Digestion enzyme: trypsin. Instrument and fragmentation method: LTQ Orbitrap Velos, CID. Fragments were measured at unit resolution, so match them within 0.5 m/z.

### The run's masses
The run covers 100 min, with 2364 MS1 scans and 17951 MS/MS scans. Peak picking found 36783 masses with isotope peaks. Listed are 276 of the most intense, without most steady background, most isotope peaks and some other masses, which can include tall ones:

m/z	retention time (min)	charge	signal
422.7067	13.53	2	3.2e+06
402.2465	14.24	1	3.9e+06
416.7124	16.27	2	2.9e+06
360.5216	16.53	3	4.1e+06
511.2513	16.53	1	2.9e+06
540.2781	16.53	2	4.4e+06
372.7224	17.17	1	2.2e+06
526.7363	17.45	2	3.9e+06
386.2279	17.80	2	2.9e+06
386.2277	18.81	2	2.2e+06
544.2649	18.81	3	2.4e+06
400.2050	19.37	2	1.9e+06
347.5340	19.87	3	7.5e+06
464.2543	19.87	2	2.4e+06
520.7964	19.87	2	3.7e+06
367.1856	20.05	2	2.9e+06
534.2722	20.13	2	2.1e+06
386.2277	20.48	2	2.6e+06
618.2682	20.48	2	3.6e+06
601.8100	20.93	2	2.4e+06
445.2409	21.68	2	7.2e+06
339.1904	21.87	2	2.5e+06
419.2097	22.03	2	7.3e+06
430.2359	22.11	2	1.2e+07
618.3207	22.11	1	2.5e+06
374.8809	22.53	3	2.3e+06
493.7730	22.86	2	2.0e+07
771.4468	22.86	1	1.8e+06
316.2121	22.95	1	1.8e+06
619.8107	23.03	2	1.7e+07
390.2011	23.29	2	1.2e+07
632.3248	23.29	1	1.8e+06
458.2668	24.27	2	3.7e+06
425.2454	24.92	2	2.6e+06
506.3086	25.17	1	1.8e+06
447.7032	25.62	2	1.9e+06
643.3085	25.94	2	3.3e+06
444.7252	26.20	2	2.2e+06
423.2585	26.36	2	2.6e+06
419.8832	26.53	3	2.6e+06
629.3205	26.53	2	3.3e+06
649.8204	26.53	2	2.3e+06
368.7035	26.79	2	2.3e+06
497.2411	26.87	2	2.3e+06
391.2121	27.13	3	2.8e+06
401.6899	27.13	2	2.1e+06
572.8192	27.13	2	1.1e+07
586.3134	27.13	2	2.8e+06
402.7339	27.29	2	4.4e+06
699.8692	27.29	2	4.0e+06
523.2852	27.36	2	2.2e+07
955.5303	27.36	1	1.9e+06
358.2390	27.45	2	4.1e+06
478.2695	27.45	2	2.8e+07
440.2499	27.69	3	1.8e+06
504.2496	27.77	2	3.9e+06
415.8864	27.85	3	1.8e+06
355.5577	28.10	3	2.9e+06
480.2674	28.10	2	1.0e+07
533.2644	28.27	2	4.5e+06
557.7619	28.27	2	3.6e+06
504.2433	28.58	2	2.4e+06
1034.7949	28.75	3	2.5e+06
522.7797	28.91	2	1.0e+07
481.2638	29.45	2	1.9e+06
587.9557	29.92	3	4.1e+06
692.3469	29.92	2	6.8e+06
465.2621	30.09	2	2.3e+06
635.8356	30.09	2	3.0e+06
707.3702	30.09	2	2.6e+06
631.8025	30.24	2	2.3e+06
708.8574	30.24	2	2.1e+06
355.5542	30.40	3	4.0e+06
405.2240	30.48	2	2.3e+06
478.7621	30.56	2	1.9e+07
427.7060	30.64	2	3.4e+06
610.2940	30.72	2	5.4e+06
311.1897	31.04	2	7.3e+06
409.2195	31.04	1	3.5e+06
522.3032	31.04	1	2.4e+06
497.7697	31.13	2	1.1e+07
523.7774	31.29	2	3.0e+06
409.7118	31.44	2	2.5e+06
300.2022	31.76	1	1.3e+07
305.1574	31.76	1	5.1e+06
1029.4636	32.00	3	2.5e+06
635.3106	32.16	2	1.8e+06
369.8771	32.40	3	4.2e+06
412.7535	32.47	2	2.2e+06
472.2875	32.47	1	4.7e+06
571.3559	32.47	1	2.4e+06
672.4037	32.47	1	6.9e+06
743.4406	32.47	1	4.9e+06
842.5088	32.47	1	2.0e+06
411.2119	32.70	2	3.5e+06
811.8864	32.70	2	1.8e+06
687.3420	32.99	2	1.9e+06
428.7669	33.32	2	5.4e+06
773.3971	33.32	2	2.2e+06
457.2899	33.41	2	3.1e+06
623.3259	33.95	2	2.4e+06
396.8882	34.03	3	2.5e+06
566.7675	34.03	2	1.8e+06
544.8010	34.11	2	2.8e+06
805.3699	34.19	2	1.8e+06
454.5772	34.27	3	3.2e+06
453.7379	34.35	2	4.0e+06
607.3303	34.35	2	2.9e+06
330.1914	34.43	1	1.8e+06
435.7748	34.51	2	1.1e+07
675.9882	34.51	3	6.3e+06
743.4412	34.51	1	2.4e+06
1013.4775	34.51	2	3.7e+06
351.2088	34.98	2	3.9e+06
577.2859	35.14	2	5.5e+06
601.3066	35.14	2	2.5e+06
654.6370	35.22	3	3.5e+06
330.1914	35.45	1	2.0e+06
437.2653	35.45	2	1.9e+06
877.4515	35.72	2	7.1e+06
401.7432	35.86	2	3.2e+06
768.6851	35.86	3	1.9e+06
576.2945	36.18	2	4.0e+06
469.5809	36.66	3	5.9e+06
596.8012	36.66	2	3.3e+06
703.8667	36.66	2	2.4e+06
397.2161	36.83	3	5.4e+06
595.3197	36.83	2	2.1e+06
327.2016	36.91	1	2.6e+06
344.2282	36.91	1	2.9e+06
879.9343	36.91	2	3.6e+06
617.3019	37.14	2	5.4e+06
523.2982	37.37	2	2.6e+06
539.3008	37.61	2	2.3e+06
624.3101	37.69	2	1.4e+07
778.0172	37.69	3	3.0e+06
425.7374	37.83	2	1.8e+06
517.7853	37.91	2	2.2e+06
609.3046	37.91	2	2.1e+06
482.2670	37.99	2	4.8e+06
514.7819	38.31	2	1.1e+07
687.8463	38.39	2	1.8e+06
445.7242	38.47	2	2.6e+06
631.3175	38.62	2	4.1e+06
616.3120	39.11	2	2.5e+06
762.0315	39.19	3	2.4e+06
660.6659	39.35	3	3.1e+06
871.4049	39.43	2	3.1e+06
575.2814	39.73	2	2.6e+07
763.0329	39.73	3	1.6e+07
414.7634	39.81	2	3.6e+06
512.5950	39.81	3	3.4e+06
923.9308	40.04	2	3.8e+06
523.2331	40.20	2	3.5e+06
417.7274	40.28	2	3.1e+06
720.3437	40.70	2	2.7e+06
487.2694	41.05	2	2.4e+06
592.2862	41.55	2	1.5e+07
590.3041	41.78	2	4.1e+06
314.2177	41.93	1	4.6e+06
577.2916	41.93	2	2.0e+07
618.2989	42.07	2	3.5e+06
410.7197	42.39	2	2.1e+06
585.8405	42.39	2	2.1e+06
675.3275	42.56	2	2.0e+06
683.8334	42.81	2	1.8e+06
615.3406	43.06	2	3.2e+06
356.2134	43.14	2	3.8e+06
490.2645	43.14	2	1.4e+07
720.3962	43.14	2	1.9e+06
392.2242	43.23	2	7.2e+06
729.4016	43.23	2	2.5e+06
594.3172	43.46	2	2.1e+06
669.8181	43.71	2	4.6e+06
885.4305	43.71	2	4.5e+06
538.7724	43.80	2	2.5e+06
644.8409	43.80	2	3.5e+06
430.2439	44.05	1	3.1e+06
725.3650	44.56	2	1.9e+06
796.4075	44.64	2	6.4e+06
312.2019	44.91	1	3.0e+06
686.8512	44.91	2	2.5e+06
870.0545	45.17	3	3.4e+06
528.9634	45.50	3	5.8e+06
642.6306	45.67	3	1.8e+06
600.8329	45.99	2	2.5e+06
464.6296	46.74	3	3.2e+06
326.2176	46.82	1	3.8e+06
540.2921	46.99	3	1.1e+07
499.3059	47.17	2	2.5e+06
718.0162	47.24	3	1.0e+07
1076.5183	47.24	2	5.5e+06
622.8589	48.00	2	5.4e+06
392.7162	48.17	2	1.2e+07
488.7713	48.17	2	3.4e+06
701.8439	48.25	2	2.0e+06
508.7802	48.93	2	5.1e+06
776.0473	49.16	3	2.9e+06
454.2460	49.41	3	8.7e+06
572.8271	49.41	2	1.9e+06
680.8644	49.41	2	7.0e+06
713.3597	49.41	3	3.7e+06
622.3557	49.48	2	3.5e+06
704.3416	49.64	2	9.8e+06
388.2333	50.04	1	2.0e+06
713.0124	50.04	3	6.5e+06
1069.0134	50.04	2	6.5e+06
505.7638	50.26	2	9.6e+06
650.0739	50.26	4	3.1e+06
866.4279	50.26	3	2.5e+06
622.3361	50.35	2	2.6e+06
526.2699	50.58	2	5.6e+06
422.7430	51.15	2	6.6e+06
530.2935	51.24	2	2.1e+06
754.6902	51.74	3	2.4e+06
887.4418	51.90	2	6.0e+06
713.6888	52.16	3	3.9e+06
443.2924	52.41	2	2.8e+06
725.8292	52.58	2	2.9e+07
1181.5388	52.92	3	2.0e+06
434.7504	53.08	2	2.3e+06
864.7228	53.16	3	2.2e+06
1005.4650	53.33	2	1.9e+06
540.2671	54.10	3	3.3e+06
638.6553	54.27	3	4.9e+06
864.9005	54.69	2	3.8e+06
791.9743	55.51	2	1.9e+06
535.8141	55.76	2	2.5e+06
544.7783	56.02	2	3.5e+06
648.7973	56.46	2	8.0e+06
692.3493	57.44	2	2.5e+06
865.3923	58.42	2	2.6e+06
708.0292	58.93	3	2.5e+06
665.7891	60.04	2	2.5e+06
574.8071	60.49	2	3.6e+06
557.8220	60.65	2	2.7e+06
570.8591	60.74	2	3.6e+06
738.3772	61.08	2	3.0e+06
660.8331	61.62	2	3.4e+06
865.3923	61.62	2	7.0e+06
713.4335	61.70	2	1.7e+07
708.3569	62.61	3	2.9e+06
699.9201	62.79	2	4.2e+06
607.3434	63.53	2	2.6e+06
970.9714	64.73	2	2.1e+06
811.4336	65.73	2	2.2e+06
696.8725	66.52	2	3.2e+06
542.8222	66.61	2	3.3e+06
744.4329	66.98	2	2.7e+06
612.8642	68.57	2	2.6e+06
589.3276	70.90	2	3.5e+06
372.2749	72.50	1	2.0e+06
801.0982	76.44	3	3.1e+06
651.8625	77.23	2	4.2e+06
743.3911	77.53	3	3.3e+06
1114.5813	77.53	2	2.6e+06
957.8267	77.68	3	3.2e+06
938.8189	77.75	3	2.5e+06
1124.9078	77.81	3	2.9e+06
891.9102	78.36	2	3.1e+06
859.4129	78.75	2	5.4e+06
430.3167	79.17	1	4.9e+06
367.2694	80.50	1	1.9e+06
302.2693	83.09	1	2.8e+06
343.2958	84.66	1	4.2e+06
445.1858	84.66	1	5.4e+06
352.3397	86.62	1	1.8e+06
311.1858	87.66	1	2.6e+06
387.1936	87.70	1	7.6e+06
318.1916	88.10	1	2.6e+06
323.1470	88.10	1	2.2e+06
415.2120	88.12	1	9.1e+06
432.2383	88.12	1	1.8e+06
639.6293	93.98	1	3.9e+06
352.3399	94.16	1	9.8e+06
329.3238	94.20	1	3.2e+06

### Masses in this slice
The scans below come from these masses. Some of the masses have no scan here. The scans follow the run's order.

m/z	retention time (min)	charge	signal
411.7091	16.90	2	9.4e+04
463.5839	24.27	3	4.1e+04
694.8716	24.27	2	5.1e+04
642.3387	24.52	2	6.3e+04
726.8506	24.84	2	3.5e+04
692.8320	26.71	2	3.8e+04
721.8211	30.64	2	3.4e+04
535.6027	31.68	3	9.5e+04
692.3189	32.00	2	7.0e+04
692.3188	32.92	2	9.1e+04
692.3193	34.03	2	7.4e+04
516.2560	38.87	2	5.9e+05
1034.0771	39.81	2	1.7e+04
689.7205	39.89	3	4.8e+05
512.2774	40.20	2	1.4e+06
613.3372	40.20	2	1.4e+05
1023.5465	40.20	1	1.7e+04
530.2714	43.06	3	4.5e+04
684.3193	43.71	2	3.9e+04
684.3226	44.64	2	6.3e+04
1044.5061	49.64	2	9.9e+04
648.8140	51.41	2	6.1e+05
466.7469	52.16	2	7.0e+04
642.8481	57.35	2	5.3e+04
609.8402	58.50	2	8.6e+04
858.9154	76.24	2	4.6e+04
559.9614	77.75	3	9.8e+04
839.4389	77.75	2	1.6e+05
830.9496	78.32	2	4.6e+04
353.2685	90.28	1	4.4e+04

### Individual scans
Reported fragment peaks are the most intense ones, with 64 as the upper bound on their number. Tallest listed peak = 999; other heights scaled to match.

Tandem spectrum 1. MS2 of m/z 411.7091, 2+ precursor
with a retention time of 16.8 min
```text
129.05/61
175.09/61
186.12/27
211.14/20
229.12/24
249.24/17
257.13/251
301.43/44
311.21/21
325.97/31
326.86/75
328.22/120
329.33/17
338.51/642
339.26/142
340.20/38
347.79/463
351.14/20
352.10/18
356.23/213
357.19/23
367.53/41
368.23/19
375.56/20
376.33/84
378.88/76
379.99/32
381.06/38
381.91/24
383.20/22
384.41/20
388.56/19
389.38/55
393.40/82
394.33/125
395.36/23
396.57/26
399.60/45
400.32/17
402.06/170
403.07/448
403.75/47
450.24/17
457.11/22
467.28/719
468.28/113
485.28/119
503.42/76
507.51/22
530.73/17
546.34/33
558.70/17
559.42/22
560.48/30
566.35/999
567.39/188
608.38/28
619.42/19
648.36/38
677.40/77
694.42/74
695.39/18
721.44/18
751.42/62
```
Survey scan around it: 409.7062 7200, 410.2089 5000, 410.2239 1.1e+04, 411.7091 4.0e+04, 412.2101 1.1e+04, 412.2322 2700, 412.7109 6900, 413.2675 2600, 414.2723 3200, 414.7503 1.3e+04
Call: AGQVEYR
Est. probability: 0.99
Marked peaks: 129.05 [b2] | 175.09 [y1] | 229.12 [a3] | 257.13 [b3] | 328.22 [a4] | 347.79 [y5^2] | 356.23 [b4] | 357.19 [b4+i] | 376.33 [y6^2] | 403.07 [precursor-H2O^2] | 467.28 [y3] | 485.28 [b5] | 566.35 [y4] | 567.39 [y4+i] | 648.36 [b6] | 677.40 [y5-NH3] | 694.42 [y5] | 695.39 [y5+i] | 751.42 [y6]

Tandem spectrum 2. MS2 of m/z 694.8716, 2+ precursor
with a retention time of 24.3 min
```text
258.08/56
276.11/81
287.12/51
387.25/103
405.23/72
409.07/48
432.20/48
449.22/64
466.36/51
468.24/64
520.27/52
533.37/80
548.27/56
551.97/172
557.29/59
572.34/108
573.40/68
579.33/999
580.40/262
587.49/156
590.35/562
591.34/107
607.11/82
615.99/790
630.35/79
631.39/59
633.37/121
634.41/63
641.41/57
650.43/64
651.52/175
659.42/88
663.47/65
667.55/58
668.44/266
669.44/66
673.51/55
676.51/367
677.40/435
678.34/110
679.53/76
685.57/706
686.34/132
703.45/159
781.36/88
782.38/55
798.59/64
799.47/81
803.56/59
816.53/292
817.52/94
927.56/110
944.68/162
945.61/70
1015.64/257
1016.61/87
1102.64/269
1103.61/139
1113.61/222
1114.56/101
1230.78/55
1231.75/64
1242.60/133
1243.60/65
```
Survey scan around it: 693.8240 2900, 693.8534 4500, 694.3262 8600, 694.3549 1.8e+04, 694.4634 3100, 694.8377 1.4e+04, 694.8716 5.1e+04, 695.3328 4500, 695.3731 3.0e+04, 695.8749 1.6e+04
Call: SAGASAQLLGKEEK
Est. probability: 0.99
Marked peaks: 258.08 [y2-H2O] | 276.11 [y2] | 287.12 [b4] | 387.25 [y3-H2O] | 405.23 [y3] | 533.37 [y4] | 551.97 [y10^2] | 557.29 [b12^2] | 572.34 [y5-H2O] | 587.49 [y11^2] | 590.35 [y5] | 591.34 [y5+i] | 607.11 [y12-H2O^2] | 615.99 [y12^2] | 651.52 [y13^2] | 668.44 [b8-H2O] | 685.57 [precursor-H2O^2] | 703.45 [y6] | 781.36 [b9-H2O] | 798.59 [y7-H2O] | 799.47 [b9] | 816.53 [y7] | 817.52 [y7+i] | 927.56 [y8-NH3] | 944.68 [y8] | 945.61 [y8+i] | 1015.64 [y9] | 1016.61 [y9+i] | 1102.64 [y10] | 1103.61 [y10+i] | 1113.61 [b12] | 1114.56 [b12+i] | 1230.78 [y12] | 1242.60 [b13] | 1243.60 [b13+i]

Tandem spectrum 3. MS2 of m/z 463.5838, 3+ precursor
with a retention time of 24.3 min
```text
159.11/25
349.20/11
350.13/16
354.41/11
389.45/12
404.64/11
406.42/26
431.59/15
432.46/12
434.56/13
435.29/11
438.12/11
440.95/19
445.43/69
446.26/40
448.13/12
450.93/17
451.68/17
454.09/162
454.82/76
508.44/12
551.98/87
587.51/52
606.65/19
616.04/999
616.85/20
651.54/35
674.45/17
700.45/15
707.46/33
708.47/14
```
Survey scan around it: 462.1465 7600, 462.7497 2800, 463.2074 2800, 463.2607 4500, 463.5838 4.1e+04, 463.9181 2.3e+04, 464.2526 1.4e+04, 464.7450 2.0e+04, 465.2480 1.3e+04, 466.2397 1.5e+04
Same neutral mass as scan 2, at another charge and at about the same time. Shared peaks include scan 2's y10^2, y11^2, y12^2 and y13^2.
Call: SAGASAQLLGKEEK
Est. probability: 0.90
Marked peaks: 159.11 [b2] | 445.43 [b6] | 551.98 [y10^2] | 587.51 [y11^2] | 616.04 [y12^2] | 651.54 [y13^2]

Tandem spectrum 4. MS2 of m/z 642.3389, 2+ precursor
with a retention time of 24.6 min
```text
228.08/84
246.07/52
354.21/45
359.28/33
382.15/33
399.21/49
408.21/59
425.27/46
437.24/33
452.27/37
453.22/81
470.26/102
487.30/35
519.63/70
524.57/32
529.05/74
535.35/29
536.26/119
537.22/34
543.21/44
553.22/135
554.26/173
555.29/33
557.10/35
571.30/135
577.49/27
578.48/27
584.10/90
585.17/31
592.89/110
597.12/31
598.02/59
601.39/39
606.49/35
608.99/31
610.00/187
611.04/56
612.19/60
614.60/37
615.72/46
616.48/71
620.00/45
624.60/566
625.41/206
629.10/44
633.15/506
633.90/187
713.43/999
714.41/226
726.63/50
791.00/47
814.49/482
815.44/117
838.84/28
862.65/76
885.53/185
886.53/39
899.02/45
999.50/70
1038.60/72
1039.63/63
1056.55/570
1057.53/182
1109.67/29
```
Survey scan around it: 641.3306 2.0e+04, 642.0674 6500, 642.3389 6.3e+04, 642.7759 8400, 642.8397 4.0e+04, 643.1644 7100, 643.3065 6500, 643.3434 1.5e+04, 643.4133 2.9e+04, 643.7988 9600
Call: VQGNATPEQIAR
Est. probability: 0.99
Marked peaks: 228.08 [b2] | 246.07 [y2] | 359.28 [y3] | 382.15 [b4-NH3] | 399.21 [b4] | 452.27 [b5-H2O] | 453.22 [b5-NH3] | 470.26 [b5] | 487.30 [y4] | 553.22 [b6-H2O] | 554.26 [b6-NH3] | 555.29 [b6-NH3+i] | 571.30 [b6] | 592.89 [y11^2] | 616.48 [y5] | 633.15 [precursor-H2O^2] | 713.43 [y6] | 714.41 [y6+i] | 814.49 [y7] | 815.44 [y7+i] | 885.53 [y8] | 886.53 [y8+i] | 999.50 [y9] | 1056.55 [y10] | 1057.53 [y10+i] | 1109.67 [b11]

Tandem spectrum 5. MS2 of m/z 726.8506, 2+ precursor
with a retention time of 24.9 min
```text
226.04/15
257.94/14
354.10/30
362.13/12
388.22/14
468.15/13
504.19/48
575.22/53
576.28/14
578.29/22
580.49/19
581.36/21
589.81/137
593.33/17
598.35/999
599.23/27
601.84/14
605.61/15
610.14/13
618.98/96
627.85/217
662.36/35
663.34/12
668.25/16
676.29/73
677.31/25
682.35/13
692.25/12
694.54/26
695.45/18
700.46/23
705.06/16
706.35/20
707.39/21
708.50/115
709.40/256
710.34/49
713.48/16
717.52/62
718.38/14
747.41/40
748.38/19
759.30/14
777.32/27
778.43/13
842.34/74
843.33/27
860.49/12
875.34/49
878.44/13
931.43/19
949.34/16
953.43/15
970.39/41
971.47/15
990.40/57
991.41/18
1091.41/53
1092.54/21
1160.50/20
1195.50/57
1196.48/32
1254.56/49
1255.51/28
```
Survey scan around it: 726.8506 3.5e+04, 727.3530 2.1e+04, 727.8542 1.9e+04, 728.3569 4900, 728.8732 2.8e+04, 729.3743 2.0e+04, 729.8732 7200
Call: VVYTDQATAGNGEK
Est. probability: 0.99
Marked peaks: 504.19 [y5] | 575.22 [y6] | 576.28 [y6+i] | 578.29 [b5] | 618.98 [y12-H2O^2] | 627.85 [y12^2] | 676.29 [y7] | 747.41 [y8] | 748.38 [y8+i] | 777.32 [b7] | 778.43 [b7+i] | 875.34 [y9] | 990.40 [y10] | 991.41 [y10+i] | 1091.41 [y11] | 1160.50 [b12-NH3] | 1254.56 [y12] | 1255.51 [y12+i]

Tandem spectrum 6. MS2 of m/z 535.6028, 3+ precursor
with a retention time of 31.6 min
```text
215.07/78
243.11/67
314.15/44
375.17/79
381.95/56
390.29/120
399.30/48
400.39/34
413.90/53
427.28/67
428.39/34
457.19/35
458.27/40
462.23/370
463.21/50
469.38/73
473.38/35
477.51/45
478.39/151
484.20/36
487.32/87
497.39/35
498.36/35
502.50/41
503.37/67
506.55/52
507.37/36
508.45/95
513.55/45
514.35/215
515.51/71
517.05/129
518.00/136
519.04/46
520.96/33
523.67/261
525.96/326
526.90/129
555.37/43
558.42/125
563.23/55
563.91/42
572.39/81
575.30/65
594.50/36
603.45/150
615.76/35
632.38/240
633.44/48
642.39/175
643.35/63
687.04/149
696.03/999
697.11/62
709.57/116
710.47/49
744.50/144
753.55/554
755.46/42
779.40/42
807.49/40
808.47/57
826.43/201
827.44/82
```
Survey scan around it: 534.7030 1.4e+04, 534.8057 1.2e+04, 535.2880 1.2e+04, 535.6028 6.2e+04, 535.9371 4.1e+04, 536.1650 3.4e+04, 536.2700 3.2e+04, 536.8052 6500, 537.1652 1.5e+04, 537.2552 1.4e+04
Call: VDGKPLSEM[Oxidation]GLSAER
Est. probability: 0.99
Marked peaks: 215.07 [b2] | 375.17 [y3] | 390.29 [y7^2] | 462.23 [y4] | 463.21 [y4+i] | 478.39 [b9-H2O^2] | 487.32 [b9^2] | 497.39 [b5] | 498.36 [y9^2] | 572.39 [b11^2] | 575.30 [y5] | 603.45 [y11^2] | 615.76 [b12^2] | 632.38 [y6] | 633.44 [y6+i] | 642.39 [b13-H2O^2] | 687.04 [y13-H2O^2] | 696.03 [y13^2] | 744.50 [y14-H2O^2] | 753.55 [y14^2] | 779.40 [y7] | 826.43 [b8] | 827.44 [b8+i]

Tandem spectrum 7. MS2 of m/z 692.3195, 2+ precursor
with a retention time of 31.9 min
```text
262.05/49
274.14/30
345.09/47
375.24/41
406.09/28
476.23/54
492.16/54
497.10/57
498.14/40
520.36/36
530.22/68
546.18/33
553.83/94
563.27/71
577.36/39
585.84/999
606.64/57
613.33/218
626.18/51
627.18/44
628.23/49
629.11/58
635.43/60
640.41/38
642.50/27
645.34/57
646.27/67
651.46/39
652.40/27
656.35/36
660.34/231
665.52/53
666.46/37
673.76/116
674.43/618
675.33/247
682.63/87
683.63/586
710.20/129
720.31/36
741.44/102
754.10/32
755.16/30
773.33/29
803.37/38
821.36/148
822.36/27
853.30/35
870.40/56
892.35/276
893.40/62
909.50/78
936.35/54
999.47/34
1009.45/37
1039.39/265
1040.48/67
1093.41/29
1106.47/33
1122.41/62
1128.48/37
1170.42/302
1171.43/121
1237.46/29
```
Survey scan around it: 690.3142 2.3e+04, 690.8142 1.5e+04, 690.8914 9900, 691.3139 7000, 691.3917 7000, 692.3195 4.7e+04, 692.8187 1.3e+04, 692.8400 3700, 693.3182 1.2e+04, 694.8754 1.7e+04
Call: NVMM[Oxidation]AM[Oxidation]PTTIDK
Est. probability: 0.99
Marked peaks: 262.05 [y2] | 345.09 [b3] | 375.24 [y3] | 476.23 [y4] | 492.16 [b4] | 546.18 [b5-NH3] | 563.27 [b5] | 577.36 [y5] | 585.84 [y10^2] | 656.35 [y6-H2O] | 674.43 [y6] | 675.33 [y6+i] | 683.63 [precursor-H2O^2] | 710.20 [b6] | 803.37 [y7-H2O] | 821.36 [y7] | 822.36 [y7+i] | 892.35 [y8] | 893.40 [y8+i] | 1009.45 [b9] | 1039.39 [y9] | 1040.48 [y9+i] | 1122.41 [b10] | 1170.42 [y10] | 1171.43 [y10+i] | 1237.46 [b11]

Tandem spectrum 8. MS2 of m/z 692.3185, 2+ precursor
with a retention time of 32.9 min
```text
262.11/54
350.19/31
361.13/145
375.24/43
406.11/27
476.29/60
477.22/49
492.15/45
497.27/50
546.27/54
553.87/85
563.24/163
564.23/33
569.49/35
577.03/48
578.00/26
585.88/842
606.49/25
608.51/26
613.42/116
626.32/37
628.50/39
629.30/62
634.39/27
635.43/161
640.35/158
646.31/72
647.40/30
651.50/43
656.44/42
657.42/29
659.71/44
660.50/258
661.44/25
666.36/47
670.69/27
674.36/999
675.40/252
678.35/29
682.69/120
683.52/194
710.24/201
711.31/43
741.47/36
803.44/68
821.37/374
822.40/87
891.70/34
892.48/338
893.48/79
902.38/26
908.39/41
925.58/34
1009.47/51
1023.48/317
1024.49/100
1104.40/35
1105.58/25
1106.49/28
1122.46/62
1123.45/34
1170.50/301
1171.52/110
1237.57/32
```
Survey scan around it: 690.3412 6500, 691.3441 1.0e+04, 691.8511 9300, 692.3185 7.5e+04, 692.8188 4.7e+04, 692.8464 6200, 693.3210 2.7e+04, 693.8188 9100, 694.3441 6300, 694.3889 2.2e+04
The same precursor as scan 7. A modification may sit on another residue here, which would move the fragments between the two sites. The peaks in common include that scan's y2, y3, y4, y6, y7, y8, y10 and y10^2.
Call: NVM[Oxidation]MAM[Oxidation]PTTIDK
Est. probability: 0.99
Marked peaks: 262.11 [y2] | 361.13 [b3] | 375.24 [y3] | 476.29 [y4] | 492.15 [b4] | 546.27 [b5-NH3] | 563.24 [b5] | 564.23 [b5+i] | 585.88 [y10^2] | 635.43 [y11^2] | 656.44 [y6-H2O] | 674.36 [y6] | 675.40 [y6+i] | 683.52 [precursor-H2O^2] | 710.24 [b6] | 711.31 [b6+i] | 803.44 [y7-H2O] | 821.37 [y7] | 822.40 [y7+i] | 892.48 [y8] | 893.48 [y8+i] | 908.39 [b8] | 1009.47 [b9] | 1023.48 [y9] | 1024.49 [y9+i] | 1104.40 [b10-H2O] | 1122.46 [b10] | 1123.45 [b10+i] | 1170.50 [y10] | 1171.52 [y10+i] | 1237.57 [b11]

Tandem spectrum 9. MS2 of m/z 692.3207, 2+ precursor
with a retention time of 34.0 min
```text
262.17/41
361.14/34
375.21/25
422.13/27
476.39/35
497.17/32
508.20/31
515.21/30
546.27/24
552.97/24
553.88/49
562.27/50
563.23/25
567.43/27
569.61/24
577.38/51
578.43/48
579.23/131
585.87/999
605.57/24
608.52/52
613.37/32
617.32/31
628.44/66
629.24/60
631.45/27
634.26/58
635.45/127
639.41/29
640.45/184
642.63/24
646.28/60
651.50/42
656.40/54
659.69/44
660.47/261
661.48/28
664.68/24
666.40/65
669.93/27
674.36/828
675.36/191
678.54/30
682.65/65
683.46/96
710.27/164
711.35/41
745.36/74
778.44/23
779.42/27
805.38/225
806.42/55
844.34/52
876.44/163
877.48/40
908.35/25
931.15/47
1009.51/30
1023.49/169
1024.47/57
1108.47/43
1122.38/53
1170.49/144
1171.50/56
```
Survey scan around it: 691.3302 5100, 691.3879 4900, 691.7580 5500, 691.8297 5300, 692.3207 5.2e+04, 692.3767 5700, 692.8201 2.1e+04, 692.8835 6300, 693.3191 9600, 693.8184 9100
Same precursor as scan 7, but 2 min later. A modification may sit on another residue here, which would move the fragments between the two sites. Shared peaks include that scan's b9, y2, y3, y4, y5, y6, y10 and y10^2.
Call: NVM[Oxidation]M[Oxidation]AMPTTIDK
Est. probability: 0.99
Marked peaks: 262.17 [y2] | 361.14 [b3] | 375.21 [y3] | 476.39 [y4] | 508.20 [b4] | 562.27 [b5-NH3] | 563.23 [b5-NH3+i] | 577.38 [y5] | 579.23 [b5] | 585.87 [y10^2] | 635.45 [y11^2] | 656.40 [y6-H2O] | 674.36 [y6] | 675.36 [y6+i] | 683.46 [precursor-H2O^2] | 710.27 [b6] | 711.35 [b6+i] | 805.38 [y7] | 806.42 [y7+i] | 876.44 [y8] | 877.48 [y8+i] | 908.35 [b8] | 1009.51 [b9] | 1023.49 [y9] | 1024.47 [y9+i] | 1170.49 [y10] | 1171.50 [y10+i]

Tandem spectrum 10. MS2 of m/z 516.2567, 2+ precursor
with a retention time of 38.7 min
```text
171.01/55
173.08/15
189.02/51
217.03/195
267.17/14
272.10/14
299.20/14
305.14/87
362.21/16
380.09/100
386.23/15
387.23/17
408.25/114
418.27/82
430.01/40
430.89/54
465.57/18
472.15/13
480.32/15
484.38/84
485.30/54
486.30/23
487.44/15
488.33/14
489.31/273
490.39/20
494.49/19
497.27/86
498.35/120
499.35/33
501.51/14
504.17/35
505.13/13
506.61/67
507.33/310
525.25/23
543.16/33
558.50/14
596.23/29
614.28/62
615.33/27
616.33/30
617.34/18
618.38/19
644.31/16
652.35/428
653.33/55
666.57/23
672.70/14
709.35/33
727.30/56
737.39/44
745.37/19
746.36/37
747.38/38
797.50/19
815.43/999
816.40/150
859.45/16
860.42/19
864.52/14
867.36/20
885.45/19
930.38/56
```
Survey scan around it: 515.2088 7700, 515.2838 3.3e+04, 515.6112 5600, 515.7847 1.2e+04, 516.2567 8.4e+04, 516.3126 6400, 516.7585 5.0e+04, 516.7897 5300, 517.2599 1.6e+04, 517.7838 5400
Call: N[Deamidated]TYYASIAK
Est. probability: 0.90
Competing matches: N[Deamidated]TYYAISAK (confidence 0.10)
Marked peaks (first sequence): 189.02 [a2] | 217.03 [b2] | 380.09 [b3] | 408.25 [y7^2] | 418.27 [y4] | 489.31 [y5] | 490.39 [y5+i] | 507.33 [precursor-H2O^2] | 525.25 [b4-H2O] | 543.16 [b4] | 596.23 [b5-H2O] | 614.28 [b5] | 615.33 [b5+i] | 652.35 [y6] | 653.33 [y6+i] | 815.43 [y7] | 816.40 [y7+i]

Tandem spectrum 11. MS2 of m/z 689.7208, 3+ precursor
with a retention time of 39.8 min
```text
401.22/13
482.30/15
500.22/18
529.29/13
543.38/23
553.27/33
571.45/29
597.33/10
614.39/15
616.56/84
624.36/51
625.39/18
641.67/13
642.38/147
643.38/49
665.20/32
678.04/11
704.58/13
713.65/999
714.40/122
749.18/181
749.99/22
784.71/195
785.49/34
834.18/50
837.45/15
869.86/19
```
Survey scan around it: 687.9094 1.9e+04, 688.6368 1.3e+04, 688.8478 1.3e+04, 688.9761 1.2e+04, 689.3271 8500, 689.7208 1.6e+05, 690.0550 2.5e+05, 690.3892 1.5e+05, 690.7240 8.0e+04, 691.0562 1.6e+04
Call: SEIAVAAPPPPPAPKPEVATK
Est. probability: 0.90
Marked peaks: 543.38 [a6] | 553.27 [b6-H2O] | 571.45 [b6] | 616.56 [y12^2] | 624.36 [b7-H2O] | 625.39 [b7-H2O+i] | 642.38 [b7] | 643.38 [b7+i] | 665.20 [y13^2] | 713.65 [y14^2] | 749.18 [y15^2] | 784.71 [y16^2] | 834.18 [y17^2]

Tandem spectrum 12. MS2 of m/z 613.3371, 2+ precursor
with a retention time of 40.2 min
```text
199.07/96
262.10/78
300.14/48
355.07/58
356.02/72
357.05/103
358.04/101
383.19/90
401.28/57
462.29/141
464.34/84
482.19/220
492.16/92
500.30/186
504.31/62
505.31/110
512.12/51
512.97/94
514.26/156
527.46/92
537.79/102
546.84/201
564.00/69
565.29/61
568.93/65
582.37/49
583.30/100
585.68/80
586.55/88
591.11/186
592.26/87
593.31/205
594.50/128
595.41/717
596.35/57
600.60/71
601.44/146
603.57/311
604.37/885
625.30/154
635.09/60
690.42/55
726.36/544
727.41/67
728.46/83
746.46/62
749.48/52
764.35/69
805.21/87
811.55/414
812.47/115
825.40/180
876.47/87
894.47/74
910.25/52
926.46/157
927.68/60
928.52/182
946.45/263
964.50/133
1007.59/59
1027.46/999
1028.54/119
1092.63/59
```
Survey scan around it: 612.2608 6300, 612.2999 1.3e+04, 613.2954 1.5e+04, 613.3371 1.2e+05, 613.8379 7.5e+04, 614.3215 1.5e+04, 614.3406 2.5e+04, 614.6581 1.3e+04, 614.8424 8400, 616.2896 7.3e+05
Call: VVTTVTYSLKD
Est. probability: 0.99
Marked peaks: 199.07 [b2] | 262.10 [y2] | 300.14 [b3] | 383.19 [b4-H2O] | 401.28 [b4] | 462.29 [y4] | 482.19 [b5-H2O] | 500.30 [b5] | 514.26 [y9^2] | 546.84 [b10^2] | 564.00 [y10^2] | 583.30 [b6-H2O] | 601.44 [b6] | 604.37 [precursor-H2O^2] | 625.30 [y5] | 726.36 [y6] | 727.41 [y6+i] | 746.46 [b7-H2O] | 764.35 [b7] | 825.40 [y7] | 926.46 [y8] | 946.45 [b9-H2O] | 964.50 [b9] | 1027.46 [y9] | 1028.54 [y9+i] | 1092.63 [b10]

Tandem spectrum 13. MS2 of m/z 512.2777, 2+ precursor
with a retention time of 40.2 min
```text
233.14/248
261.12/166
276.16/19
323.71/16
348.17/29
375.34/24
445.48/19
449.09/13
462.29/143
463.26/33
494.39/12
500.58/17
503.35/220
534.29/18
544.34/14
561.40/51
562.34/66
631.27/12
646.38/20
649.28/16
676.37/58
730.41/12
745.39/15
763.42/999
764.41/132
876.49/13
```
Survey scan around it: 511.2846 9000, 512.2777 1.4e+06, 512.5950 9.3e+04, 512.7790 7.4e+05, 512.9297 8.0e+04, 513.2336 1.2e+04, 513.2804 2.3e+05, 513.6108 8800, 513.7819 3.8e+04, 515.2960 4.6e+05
Call: FISDVSVTR
Est. probability: 0.99
Marked peaks: 233.14 [a2] | 261.12 [b2] | 276.16 [y2] | 348.17 [b3] | 375.34 [y3] | 462.29 [y4] | 463.26 [b4] | 503.35 [precursor-H2O^2] | 561.40 [y5] | 562.34 [b5] | 676.37 [y6] | 730.41 [b7-H2O] | 763.42 [y7] | 764.41 [y7+i]

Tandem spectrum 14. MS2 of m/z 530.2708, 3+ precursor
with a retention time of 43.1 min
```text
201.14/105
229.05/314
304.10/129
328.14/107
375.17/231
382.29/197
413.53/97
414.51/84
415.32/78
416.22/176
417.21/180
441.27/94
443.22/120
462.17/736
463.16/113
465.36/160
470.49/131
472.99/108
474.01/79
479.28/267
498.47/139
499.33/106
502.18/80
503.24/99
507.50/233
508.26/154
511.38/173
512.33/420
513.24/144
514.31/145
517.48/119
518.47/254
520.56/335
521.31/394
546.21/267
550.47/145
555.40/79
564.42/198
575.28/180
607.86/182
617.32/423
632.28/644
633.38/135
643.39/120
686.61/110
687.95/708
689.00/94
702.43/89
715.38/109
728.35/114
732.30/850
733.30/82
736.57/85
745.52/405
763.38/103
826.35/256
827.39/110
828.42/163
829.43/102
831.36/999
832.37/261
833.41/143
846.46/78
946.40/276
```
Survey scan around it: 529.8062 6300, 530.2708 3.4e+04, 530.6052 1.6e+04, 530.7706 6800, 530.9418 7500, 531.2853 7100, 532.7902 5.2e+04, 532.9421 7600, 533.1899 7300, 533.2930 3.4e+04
Against scan 6, the neutral mass is about 16.00 Da lighter. Recurring here: that scan's b8, y3, y4, y5 and y6. Moved by the same mass, divided by the ion's charge: scan 6's b11^2 to 564.42, b12^2 to 607.86, y7 to 763.38, y7^2 to 382.29, y13^2 to 687.95.
Call: VDGKPLSEMGLSAER
Est. probability: 0.99
Marked peaks: 304.10 [y2] | 375.17 [y3] | 382.29 [y7^2] | 462.17 [y4] | 463.16 [y4+i] | 479.28 [b9^2 or b5-H2O] | 555.40 [b11-H2O^2] | 564.42 [b11^2] | 575.28 [y5] | 607.86 [b12^2] | 632.28 [y6] | 633.38 [y6+i] | 643.39 [b13^2] | 687.95 [y13^2] | 745.52 [y14^2] | 763.38 [y7] | 826.35 [b8] | 827.39 [b8+i]

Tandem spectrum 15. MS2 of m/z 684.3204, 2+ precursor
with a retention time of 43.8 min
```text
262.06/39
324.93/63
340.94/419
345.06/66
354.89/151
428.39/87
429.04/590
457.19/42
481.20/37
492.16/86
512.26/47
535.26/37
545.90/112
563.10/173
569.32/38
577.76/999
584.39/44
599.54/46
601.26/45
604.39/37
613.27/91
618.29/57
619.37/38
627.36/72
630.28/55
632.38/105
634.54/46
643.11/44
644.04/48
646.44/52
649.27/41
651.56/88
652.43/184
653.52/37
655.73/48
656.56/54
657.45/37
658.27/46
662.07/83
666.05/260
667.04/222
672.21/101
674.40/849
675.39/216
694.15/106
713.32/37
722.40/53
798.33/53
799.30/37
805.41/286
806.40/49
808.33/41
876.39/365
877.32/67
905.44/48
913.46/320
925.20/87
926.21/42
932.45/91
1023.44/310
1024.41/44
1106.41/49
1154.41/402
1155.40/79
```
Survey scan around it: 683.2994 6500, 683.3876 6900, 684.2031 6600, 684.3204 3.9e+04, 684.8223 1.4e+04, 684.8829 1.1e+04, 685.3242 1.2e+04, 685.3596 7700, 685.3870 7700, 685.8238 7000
Relative to scan 8, this peptide measures about 16.00 Da lighter. Recurring here: scan 8's b4, b5, y2, y6 and y9. Shifted by that mass: that scan's b3 to 345.06, b6 to 694.15, b10 to 1106.41, y7 to 805.41, y8 to 876.39.
Call: NVMM[Oxidation]AMPTTIDK
Est. probability: 0.99
Marked peaks: 262.06 [y2] | 345.06 [b3] | 492.16 [b4] | 512.26 [y9^2] | 535.26 [a5] | 563.10 [b5] | 577.76 [y10^2] | 627.36 [y11^2] | 674.40 [y6] | 694.15 [b6] | 805.41 [y7] | 806.40 [y7+i] | 876.39 [y8] | 877.32 [y8+i] | 1023.44 [y9] | 1024.41 [y9+i] | 1106.41 [b10] | 1154.41 [y10] | 1155.40 [y10+i]

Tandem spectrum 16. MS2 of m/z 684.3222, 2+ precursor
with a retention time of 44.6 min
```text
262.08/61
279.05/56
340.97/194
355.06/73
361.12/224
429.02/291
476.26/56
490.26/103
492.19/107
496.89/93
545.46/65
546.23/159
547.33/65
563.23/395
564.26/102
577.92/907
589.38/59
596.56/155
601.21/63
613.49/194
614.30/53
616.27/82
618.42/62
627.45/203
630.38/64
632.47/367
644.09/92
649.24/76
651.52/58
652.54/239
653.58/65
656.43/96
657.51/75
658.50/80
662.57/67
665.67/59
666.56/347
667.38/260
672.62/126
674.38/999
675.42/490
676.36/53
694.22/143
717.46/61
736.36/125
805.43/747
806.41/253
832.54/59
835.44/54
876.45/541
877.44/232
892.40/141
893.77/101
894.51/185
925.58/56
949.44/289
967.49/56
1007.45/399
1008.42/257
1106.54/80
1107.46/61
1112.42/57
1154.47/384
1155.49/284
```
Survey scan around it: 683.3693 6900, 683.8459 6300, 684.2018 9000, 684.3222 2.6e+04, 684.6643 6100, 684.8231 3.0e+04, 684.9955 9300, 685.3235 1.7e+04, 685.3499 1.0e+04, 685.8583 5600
The same precursor as scan 15. A modification may sit on another residue here, which would move the fragments between the two sites. Shared peaks include that scan's b10, y2, y6, y7, y8, y10, y10^2 and y11^2.
Call: NVM[Oxidation]MAMPTTIDK
Est. probability: 0.99
Marked peaks: 262.08 [y2] | 361.12 [b3] | 476.26 [y4] | 492.19 [b4] | 546.23 [b5-NH3] | 547.33 [b5-NH3+i] | 563.23 [b5] | 564.26 [b5+i] | 577.92 [y10^2] | 627.45 [y11^2] | 656.43 [y6-H2O] | 674.38 [y6] | 694.22 [b6] | 805.43 [y7] | 806.41 [y7+i] | 876.45 [y8] | 877.44 [y8+i] | 892.40 [b8] | 1007.45 [y9] | 1008.42 [y9+i] | 1106.54 [b10] | 1107.46 [b10+i] | 1154.47 [y10] | 1155.49 [y10+i]

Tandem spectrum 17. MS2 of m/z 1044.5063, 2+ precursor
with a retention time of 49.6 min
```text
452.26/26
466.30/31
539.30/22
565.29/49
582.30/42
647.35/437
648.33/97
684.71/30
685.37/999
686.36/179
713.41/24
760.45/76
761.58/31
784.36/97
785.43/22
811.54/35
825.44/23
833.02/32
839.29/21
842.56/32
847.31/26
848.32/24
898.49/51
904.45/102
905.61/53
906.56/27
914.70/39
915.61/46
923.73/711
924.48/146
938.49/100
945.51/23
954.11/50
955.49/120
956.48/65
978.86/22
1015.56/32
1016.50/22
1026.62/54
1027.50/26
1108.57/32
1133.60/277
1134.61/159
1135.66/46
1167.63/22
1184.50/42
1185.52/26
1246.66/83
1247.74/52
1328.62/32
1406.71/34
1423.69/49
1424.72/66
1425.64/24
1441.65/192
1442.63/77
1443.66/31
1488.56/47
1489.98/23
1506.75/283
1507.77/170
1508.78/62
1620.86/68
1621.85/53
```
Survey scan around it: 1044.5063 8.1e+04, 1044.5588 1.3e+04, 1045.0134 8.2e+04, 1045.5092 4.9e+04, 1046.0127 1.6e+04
Call: GGQPQNPYITQGSIPRPDY
Est. probability: 0.99
Marked peaks: 565.29 [b6-NH3] | 582.30 [b6] | 647.35 [y5] | 648.33 [y5+i] | 760.45 [y6] | 761.58 [y6+i] | 825.44 [b8-NH3] | 847.31 [y7] | 904.45 [y8] | 905.61 [y8+i] | 923.73 [y16^2] | 938.49 [b9-NH3] | 955.49 [b9] | 956.48 [b9+i] | 1015.56 [y9-NH3] | 1016.50 [y9-NH3+i] | 1133.60 [y10] | 1134.61 [y10+i] | 1167.63 [b11-NH3] | 1184.50 [b11] | 1185.52 [b11+i] | 1246.66 [y11] | 1247.74 [y11+i] | 1328.62 [b13] | 1423.69 [b14-H2O] | 1424.72 [b14-NH3] | 1425.64 [b14-NH3+i] | 1441.65 [b14] | 1442.63 [b14+i] | 1506.75 [y13] | 1507.77 [y13+i] | 1620.86 [y14] | 1621.85 [y14+i]

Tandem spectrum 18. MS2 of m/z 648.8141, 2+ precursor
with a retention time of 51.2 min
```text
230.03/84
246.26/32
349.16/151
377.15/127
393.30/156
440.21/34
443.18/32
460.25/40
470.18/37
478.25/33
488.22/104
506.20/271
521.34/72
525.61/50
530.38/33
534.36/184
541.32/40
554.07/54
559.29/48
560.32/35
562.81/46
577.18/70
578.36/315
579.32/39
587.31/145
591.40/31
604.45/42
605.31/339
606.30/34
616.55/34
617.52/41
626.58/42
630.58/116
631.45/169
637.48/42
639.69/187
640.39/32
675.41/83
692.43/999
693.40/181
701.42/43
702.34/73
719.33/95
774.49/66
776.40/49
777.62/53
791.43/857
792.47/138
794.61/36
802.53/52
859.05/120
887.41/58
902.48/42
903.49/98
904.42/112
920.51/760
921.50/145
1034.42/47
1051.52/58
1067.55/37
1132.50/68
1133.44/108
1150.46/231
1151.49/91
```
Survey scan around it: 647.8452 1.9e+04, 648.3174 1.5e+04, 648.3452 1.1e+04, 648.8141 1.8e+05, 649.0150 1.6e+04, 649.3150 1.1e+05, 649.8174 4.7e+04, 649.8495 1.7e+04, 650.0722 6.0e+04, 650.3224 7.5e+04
Call: DGGFEVNGQFVK
Est. probability: 0.99
Marked peaks: 230.03 [b3] | 246.26 [y2] | 349.16 [a4] | 377.15 [b4] | 393.30 [y3] | 478.25 [a5] | 488.22 [b5-H2O] | 506.20 [b5] | 521.34 [y4] | 534.36 [y9^2] | 562.81 [y10^2] | 578.36 [y5] | 579.32 [y5+i] | 587.31 [b6-H2O] | 591.40 [y11^2] | 605.31 [b6] | 606.30 [b6+i] | 639.69 [precursor-H2O^2] | 675.41 [y6-NH3] | 692.43 [y6] | 693.40 [y6+i] | 701.42 [b7-H2O] | 702.34 [b7-NH3] | 719.33 [b7] | 774.49 [y7-NH3] | 776.40 [b8] | 791.43 [y7] | 792.47 [y7+i] | 887.41 [b9-NH3] | 902.48 [y8-H2O] | 903.49 [y8-NH3] | 904.42 [b9] | 920.51 [y8] | 921.50 [y8+i] | 1034.42 [b10-NH3] | 1051.52 [b10] | 1067.55 [y9] | 1132.50 [b11-H2O] | 1133.44 [b11-NH3] | 1150.46 [b11] | 1151.49 [b11+i]

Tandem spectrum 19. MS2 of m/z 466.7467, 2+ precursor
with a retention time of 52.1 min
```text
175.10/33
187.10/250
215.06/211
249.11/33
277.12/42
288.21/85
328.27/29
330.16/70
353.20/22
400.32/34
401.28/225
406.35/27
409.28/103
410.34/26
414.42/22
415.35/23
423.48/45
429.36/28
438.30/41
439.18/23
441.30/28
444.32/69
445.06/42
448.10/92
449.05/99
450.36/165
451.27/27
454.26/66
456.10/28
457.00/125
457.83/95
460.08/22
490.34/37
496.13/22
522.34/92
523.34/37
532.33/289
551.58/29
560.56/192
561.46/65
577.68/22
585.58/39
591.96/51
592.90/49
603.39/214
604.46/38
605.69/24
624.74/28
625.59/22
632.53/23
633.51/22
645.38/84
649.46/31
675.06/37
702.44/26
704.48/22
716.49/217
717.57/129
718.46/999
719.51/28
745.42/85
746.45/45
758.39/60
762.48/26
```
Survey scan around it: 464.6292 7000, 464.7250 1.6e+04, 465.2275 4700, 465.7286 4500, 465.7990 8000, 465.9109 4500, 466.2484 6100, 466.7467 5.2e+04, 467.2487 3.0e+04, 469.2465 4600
Call: DVDAMIIR
Est. probability: 0.99
Marked peaks: 175.10 [y1] | 187.10 [a2] | 215.06 [b2] | 288.21 [y2] | 330.16 [b3] | 401.28 [y3] | 409.28 [y7^2] | 532.33 [y4] | 603.39 [y5] | 604.46 [y5+i] | 645.38 [b6] | 718.46 [y6] | 719.51 [y6+i] | 758.39 [b7]

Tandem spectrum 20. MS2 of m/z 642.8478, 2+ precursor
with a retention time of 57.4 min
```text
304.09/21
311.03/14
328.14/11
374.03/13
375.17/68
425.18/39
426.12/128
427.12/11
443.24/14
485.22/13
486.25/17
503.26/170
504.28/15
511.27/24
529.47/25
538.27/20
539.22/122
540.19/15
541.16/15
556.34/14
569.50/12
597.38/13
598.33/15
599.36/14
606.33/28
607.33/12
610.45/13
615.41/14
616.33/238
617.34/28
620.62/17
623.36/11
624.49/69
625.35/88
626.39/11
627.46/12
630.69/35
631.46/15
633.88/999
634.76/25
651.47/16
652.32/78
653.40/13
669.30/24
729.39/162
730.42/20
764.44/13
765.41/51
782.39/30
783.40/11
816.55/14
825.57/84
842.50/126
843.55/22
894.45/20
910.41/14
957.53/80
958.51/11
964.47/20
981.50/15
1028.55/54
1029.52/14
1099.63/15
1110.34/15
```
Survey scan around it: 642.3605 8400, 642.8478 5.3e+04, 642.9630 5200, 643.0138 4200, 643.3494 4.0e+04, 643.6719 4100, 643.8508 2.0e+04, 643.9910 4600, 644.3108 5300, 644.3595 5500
Call: QGAADLLLQAER
Est. probability: 0.99
Marked peaks: 304.09 [y2] | 375.17 [y3] | 425.18 [b5-H2O] | 426.12 [b5-NH3] | 427.12 [b5-NH3+i] | 503.26 [y4] | 504.28 [y4+i] | 538.27 [b6-H2O] | 539.22 [b6-NH3] | 540.19 [b6-NH3+i] | 616.33 [y5] | 617.34 [y5+i] | 633.88 [precursor-H2O^2] | 652.32 [b7-NH3] | 653.40 [b7-NH3+i] | 669.30 [b7] | 729.39 [y6] | 730.42 [y6+i] | 765.41 [b8-NH3] | 782.39 [b8] | 783.40 [b8+i] | 842.50 [y7] | 843.55 [y7+i] | 957.53 [y8] | 958.51 [y8+i] | 1028.55 [y9] | 1029.52 [y9+i]

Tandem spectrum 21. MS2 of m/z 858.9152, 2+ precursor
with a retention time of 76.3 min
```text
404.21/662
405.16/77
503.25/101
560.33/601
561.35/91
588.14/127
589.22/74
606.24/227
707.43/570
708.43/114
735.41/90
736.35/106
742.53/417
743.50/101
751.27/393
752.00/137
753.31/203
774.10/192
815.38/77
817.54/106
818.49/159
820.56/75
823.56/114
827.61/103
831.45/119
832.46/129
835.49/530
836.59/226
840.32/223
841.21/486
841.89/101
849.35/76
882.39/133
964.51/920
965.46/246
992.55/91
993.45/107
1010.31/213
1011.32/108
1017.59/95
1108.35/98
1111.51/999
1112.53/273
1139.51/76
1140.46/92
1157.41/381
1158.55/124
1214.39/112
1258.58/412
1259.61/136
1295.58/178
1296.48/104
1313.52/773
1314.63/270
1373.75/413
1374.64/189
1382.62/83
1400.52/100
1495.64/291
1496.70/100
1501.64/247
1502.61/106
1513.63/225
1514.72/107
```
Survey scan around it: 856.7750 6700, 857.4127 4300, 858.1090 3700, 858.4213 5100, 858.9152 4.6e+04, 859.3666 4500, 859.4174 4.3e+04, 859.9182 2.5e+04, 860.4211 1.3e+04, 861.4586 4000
Call: SQQDFFEQFGVSIGK
Est. probability: 0.99
Marked peaks: 404.21 [y4] | 405.16 [y4+i] | 503.25 [y5] | 560.33 [y6] | 561.35 [y6+i] | 588.14 [b5-H2O] | 606.24 [b5] | 707.43 [y7] | 708.43 [y7+i] | 736.35 [b6-NH3] | 751.27 [y13^2] | 753.31 [b6] | 815.38 [y14^2] | 835.49 [y8] | 836.59 [y8+i] | 882.39 [b7] | 964.51 [y9] | 965.46 [y9+i] | 1010.31 [b8] | 1011.32 [b8+i] | 1111.51 [y10] | 1112.53 [y10+i] | 1139.51 [b9-H2O] | 1140.46 [b9-NH3] | 1157.41 [b9] | 1158.55 [b9+i] | 1214.39 [b10] | 1258.58 [y11] | 1259.61 [y11+i] | 1295.58 [b11-H2O] | 1313.52 [b11] | 1314.63 [b11+i] | 1373.75 [y12] | 1374.64 [y12+i] | 1382.62 [b12-H2O] | 1400.52 [b12] | 1495.64 [b13-H2O] | 1496.70 [b13-H2O+i] | 1501.64 [y13] | 1502.61 [y13+i] | 1513.63 [b13] | 1514.72 [b13+i]

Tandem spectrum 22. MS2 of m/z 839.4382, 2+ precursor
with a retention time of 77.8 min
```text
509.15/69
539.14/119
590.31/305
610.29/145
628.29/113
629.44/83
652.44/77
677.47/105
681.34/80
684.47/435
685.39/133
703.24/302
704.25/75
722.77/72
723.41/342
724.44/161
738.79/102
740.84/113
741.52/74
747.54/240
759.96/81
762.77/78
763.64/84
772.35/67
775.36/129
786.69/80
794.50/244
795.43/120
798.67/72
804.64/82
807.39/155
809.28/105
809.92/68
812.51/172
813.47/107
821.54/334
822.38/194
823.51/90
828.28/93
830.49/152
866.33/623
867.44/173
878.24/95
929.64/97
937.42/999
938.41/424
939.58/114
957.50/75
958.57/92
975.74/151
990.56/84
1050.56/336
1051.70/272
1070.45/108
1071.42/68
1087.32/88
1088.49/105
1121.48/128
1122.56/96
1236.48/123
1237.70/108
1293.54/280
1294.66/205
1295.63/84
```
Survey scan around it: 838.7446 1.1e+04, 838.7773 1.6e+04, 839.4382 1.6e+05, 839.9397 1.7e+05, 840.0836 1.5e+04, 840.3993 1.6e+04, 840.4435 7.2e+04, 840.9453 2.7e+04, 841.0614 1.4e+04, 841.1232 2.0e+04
Call: IATVGDAIAYIEENAK
Est. probability: 0.99
Marked peaks: 539.14 [b6-H2O] | 590.31 [y5] | 610.29 [b7-H2O] | 628.29 [b7] | 703.24 [y6] | 704.25 [y6+i] | 723.41 [b8-H2O] | 724.44 [b8-H2O+i] | 741.52 [b8] | 747.54 [y14^2] | 794.50 [b9-H2O] | 795.43 [b9-H2O+i] | 812.51 [b9] | 813.47 [b9+i] | 830.49 [precursor-H2O^2] | 866.33 [y7] | 867.44 [y7+i] | 937.42 [y8] | 938.41 [y8+i] | 957.50 [b10-H2O] | 1050.56 [y9] | 1051.70 [y9+i] | 1088.49 [b11] | 1121.48 [y10] | 1122.56 [y10+i] | 1236.48 [y11] | 1293.54 [y12] | 1294.66 [y12+i]

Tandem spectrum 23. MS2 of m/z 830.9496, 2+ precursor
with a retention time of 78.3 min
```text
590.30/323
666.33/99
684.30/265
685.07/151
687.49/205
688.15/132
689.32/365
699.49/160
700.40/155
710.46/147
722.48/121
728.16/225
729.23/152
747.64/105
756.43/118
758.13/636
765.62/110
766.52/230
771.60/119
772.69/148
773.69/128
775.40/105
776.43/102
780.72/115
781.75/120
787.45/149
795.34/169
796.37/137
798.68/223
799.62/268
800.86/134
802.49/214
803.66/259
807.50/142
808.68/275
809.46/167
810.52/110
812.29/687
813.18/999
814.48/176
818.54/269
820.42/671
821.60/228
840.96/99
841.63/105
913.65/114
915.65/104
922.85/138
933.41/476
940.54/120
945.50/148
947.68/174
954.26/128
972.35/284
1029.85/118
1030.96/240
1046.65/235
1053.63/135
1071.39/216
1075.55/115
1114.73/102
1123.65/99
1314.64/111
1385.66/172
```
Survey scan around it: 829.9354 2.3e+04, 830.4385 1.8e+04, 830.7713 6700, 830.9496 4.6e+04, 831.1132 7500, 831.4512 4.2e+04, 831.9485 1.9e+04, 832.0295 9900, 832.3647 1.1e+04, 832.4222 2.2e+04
Call: EAVTTLLLMVNEATR
Est. probability: 0.99
Marked peaks: 590.30 [y5] | 689.32 [y6] | 728.16 [b7] | 766.52 [y14^2] | 820.42 [y7] | 821.60 [y7+i] | 841.63 [b8] | 933.41 [y8] | 972.35 [b9] | 1046.65 [y9] | 1053.63 [b10-H2O] | 1071.39 [b10] | 1314.64 [b12] | 1385.66 [b13]

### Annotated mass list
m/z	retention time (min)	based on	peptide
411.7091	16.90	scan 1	AGQVEYR
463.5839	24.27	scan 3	SAGASAQLLGKEEK
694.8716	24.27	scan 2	SAGASAQLLGKEEK
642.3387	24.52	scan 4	VQGNATPEQIAR
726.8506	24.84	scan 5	VVYTDQATAGNGEK
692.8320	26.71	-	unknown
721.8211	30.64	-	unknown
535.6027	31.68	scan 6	VDGKPLSEM[Oxidation]GLSAER
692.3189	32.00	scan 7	NVMM[Oxidation]AM[Oxidation]PTTIDK
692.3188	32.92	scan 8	NVM[Oxidation]MAM[Oxidation]PTTIDK
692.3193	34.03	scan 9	NVM[Oxidation]M[Oxidation]AMPTTIDK
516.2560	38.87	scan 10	N[Deamidated]TYYASIAK
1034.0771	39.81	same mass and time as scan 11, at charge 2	SEIAVAAPPPPPAPKPEVATK
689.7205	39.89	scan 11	SEIAVAAPPPPPAPKPEVATK
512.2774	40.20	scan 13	FISDVSVTR
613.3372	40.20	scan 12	VVTTVTYSLKD
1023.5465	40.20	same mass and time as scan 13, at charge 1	FISDVSVTR
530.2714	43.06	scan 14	VDGKPLSEMGLSAER
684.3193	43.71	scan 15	NVMM[Oxidation]AMPTTIDK
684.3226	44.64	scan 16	NVM[Oxidation]MAMPTTIDK
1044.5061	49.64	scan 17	GGQPQNPYITQGSIPRPDY
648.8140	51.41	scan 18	DGGFEVNGQFVK
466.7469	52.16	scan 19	DVDAMIIR
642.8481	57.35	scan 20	QGAADLLLQAER
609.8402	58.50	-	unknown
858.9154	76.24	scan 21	SQQDFFEQFGVSIGK
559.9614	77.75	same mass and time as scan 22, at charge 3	IATVGDAIAYIEENAK
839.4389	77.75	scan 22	IATVGDAIAYIEENAK
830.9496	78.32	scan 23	EAVTTLLLMVNEATR
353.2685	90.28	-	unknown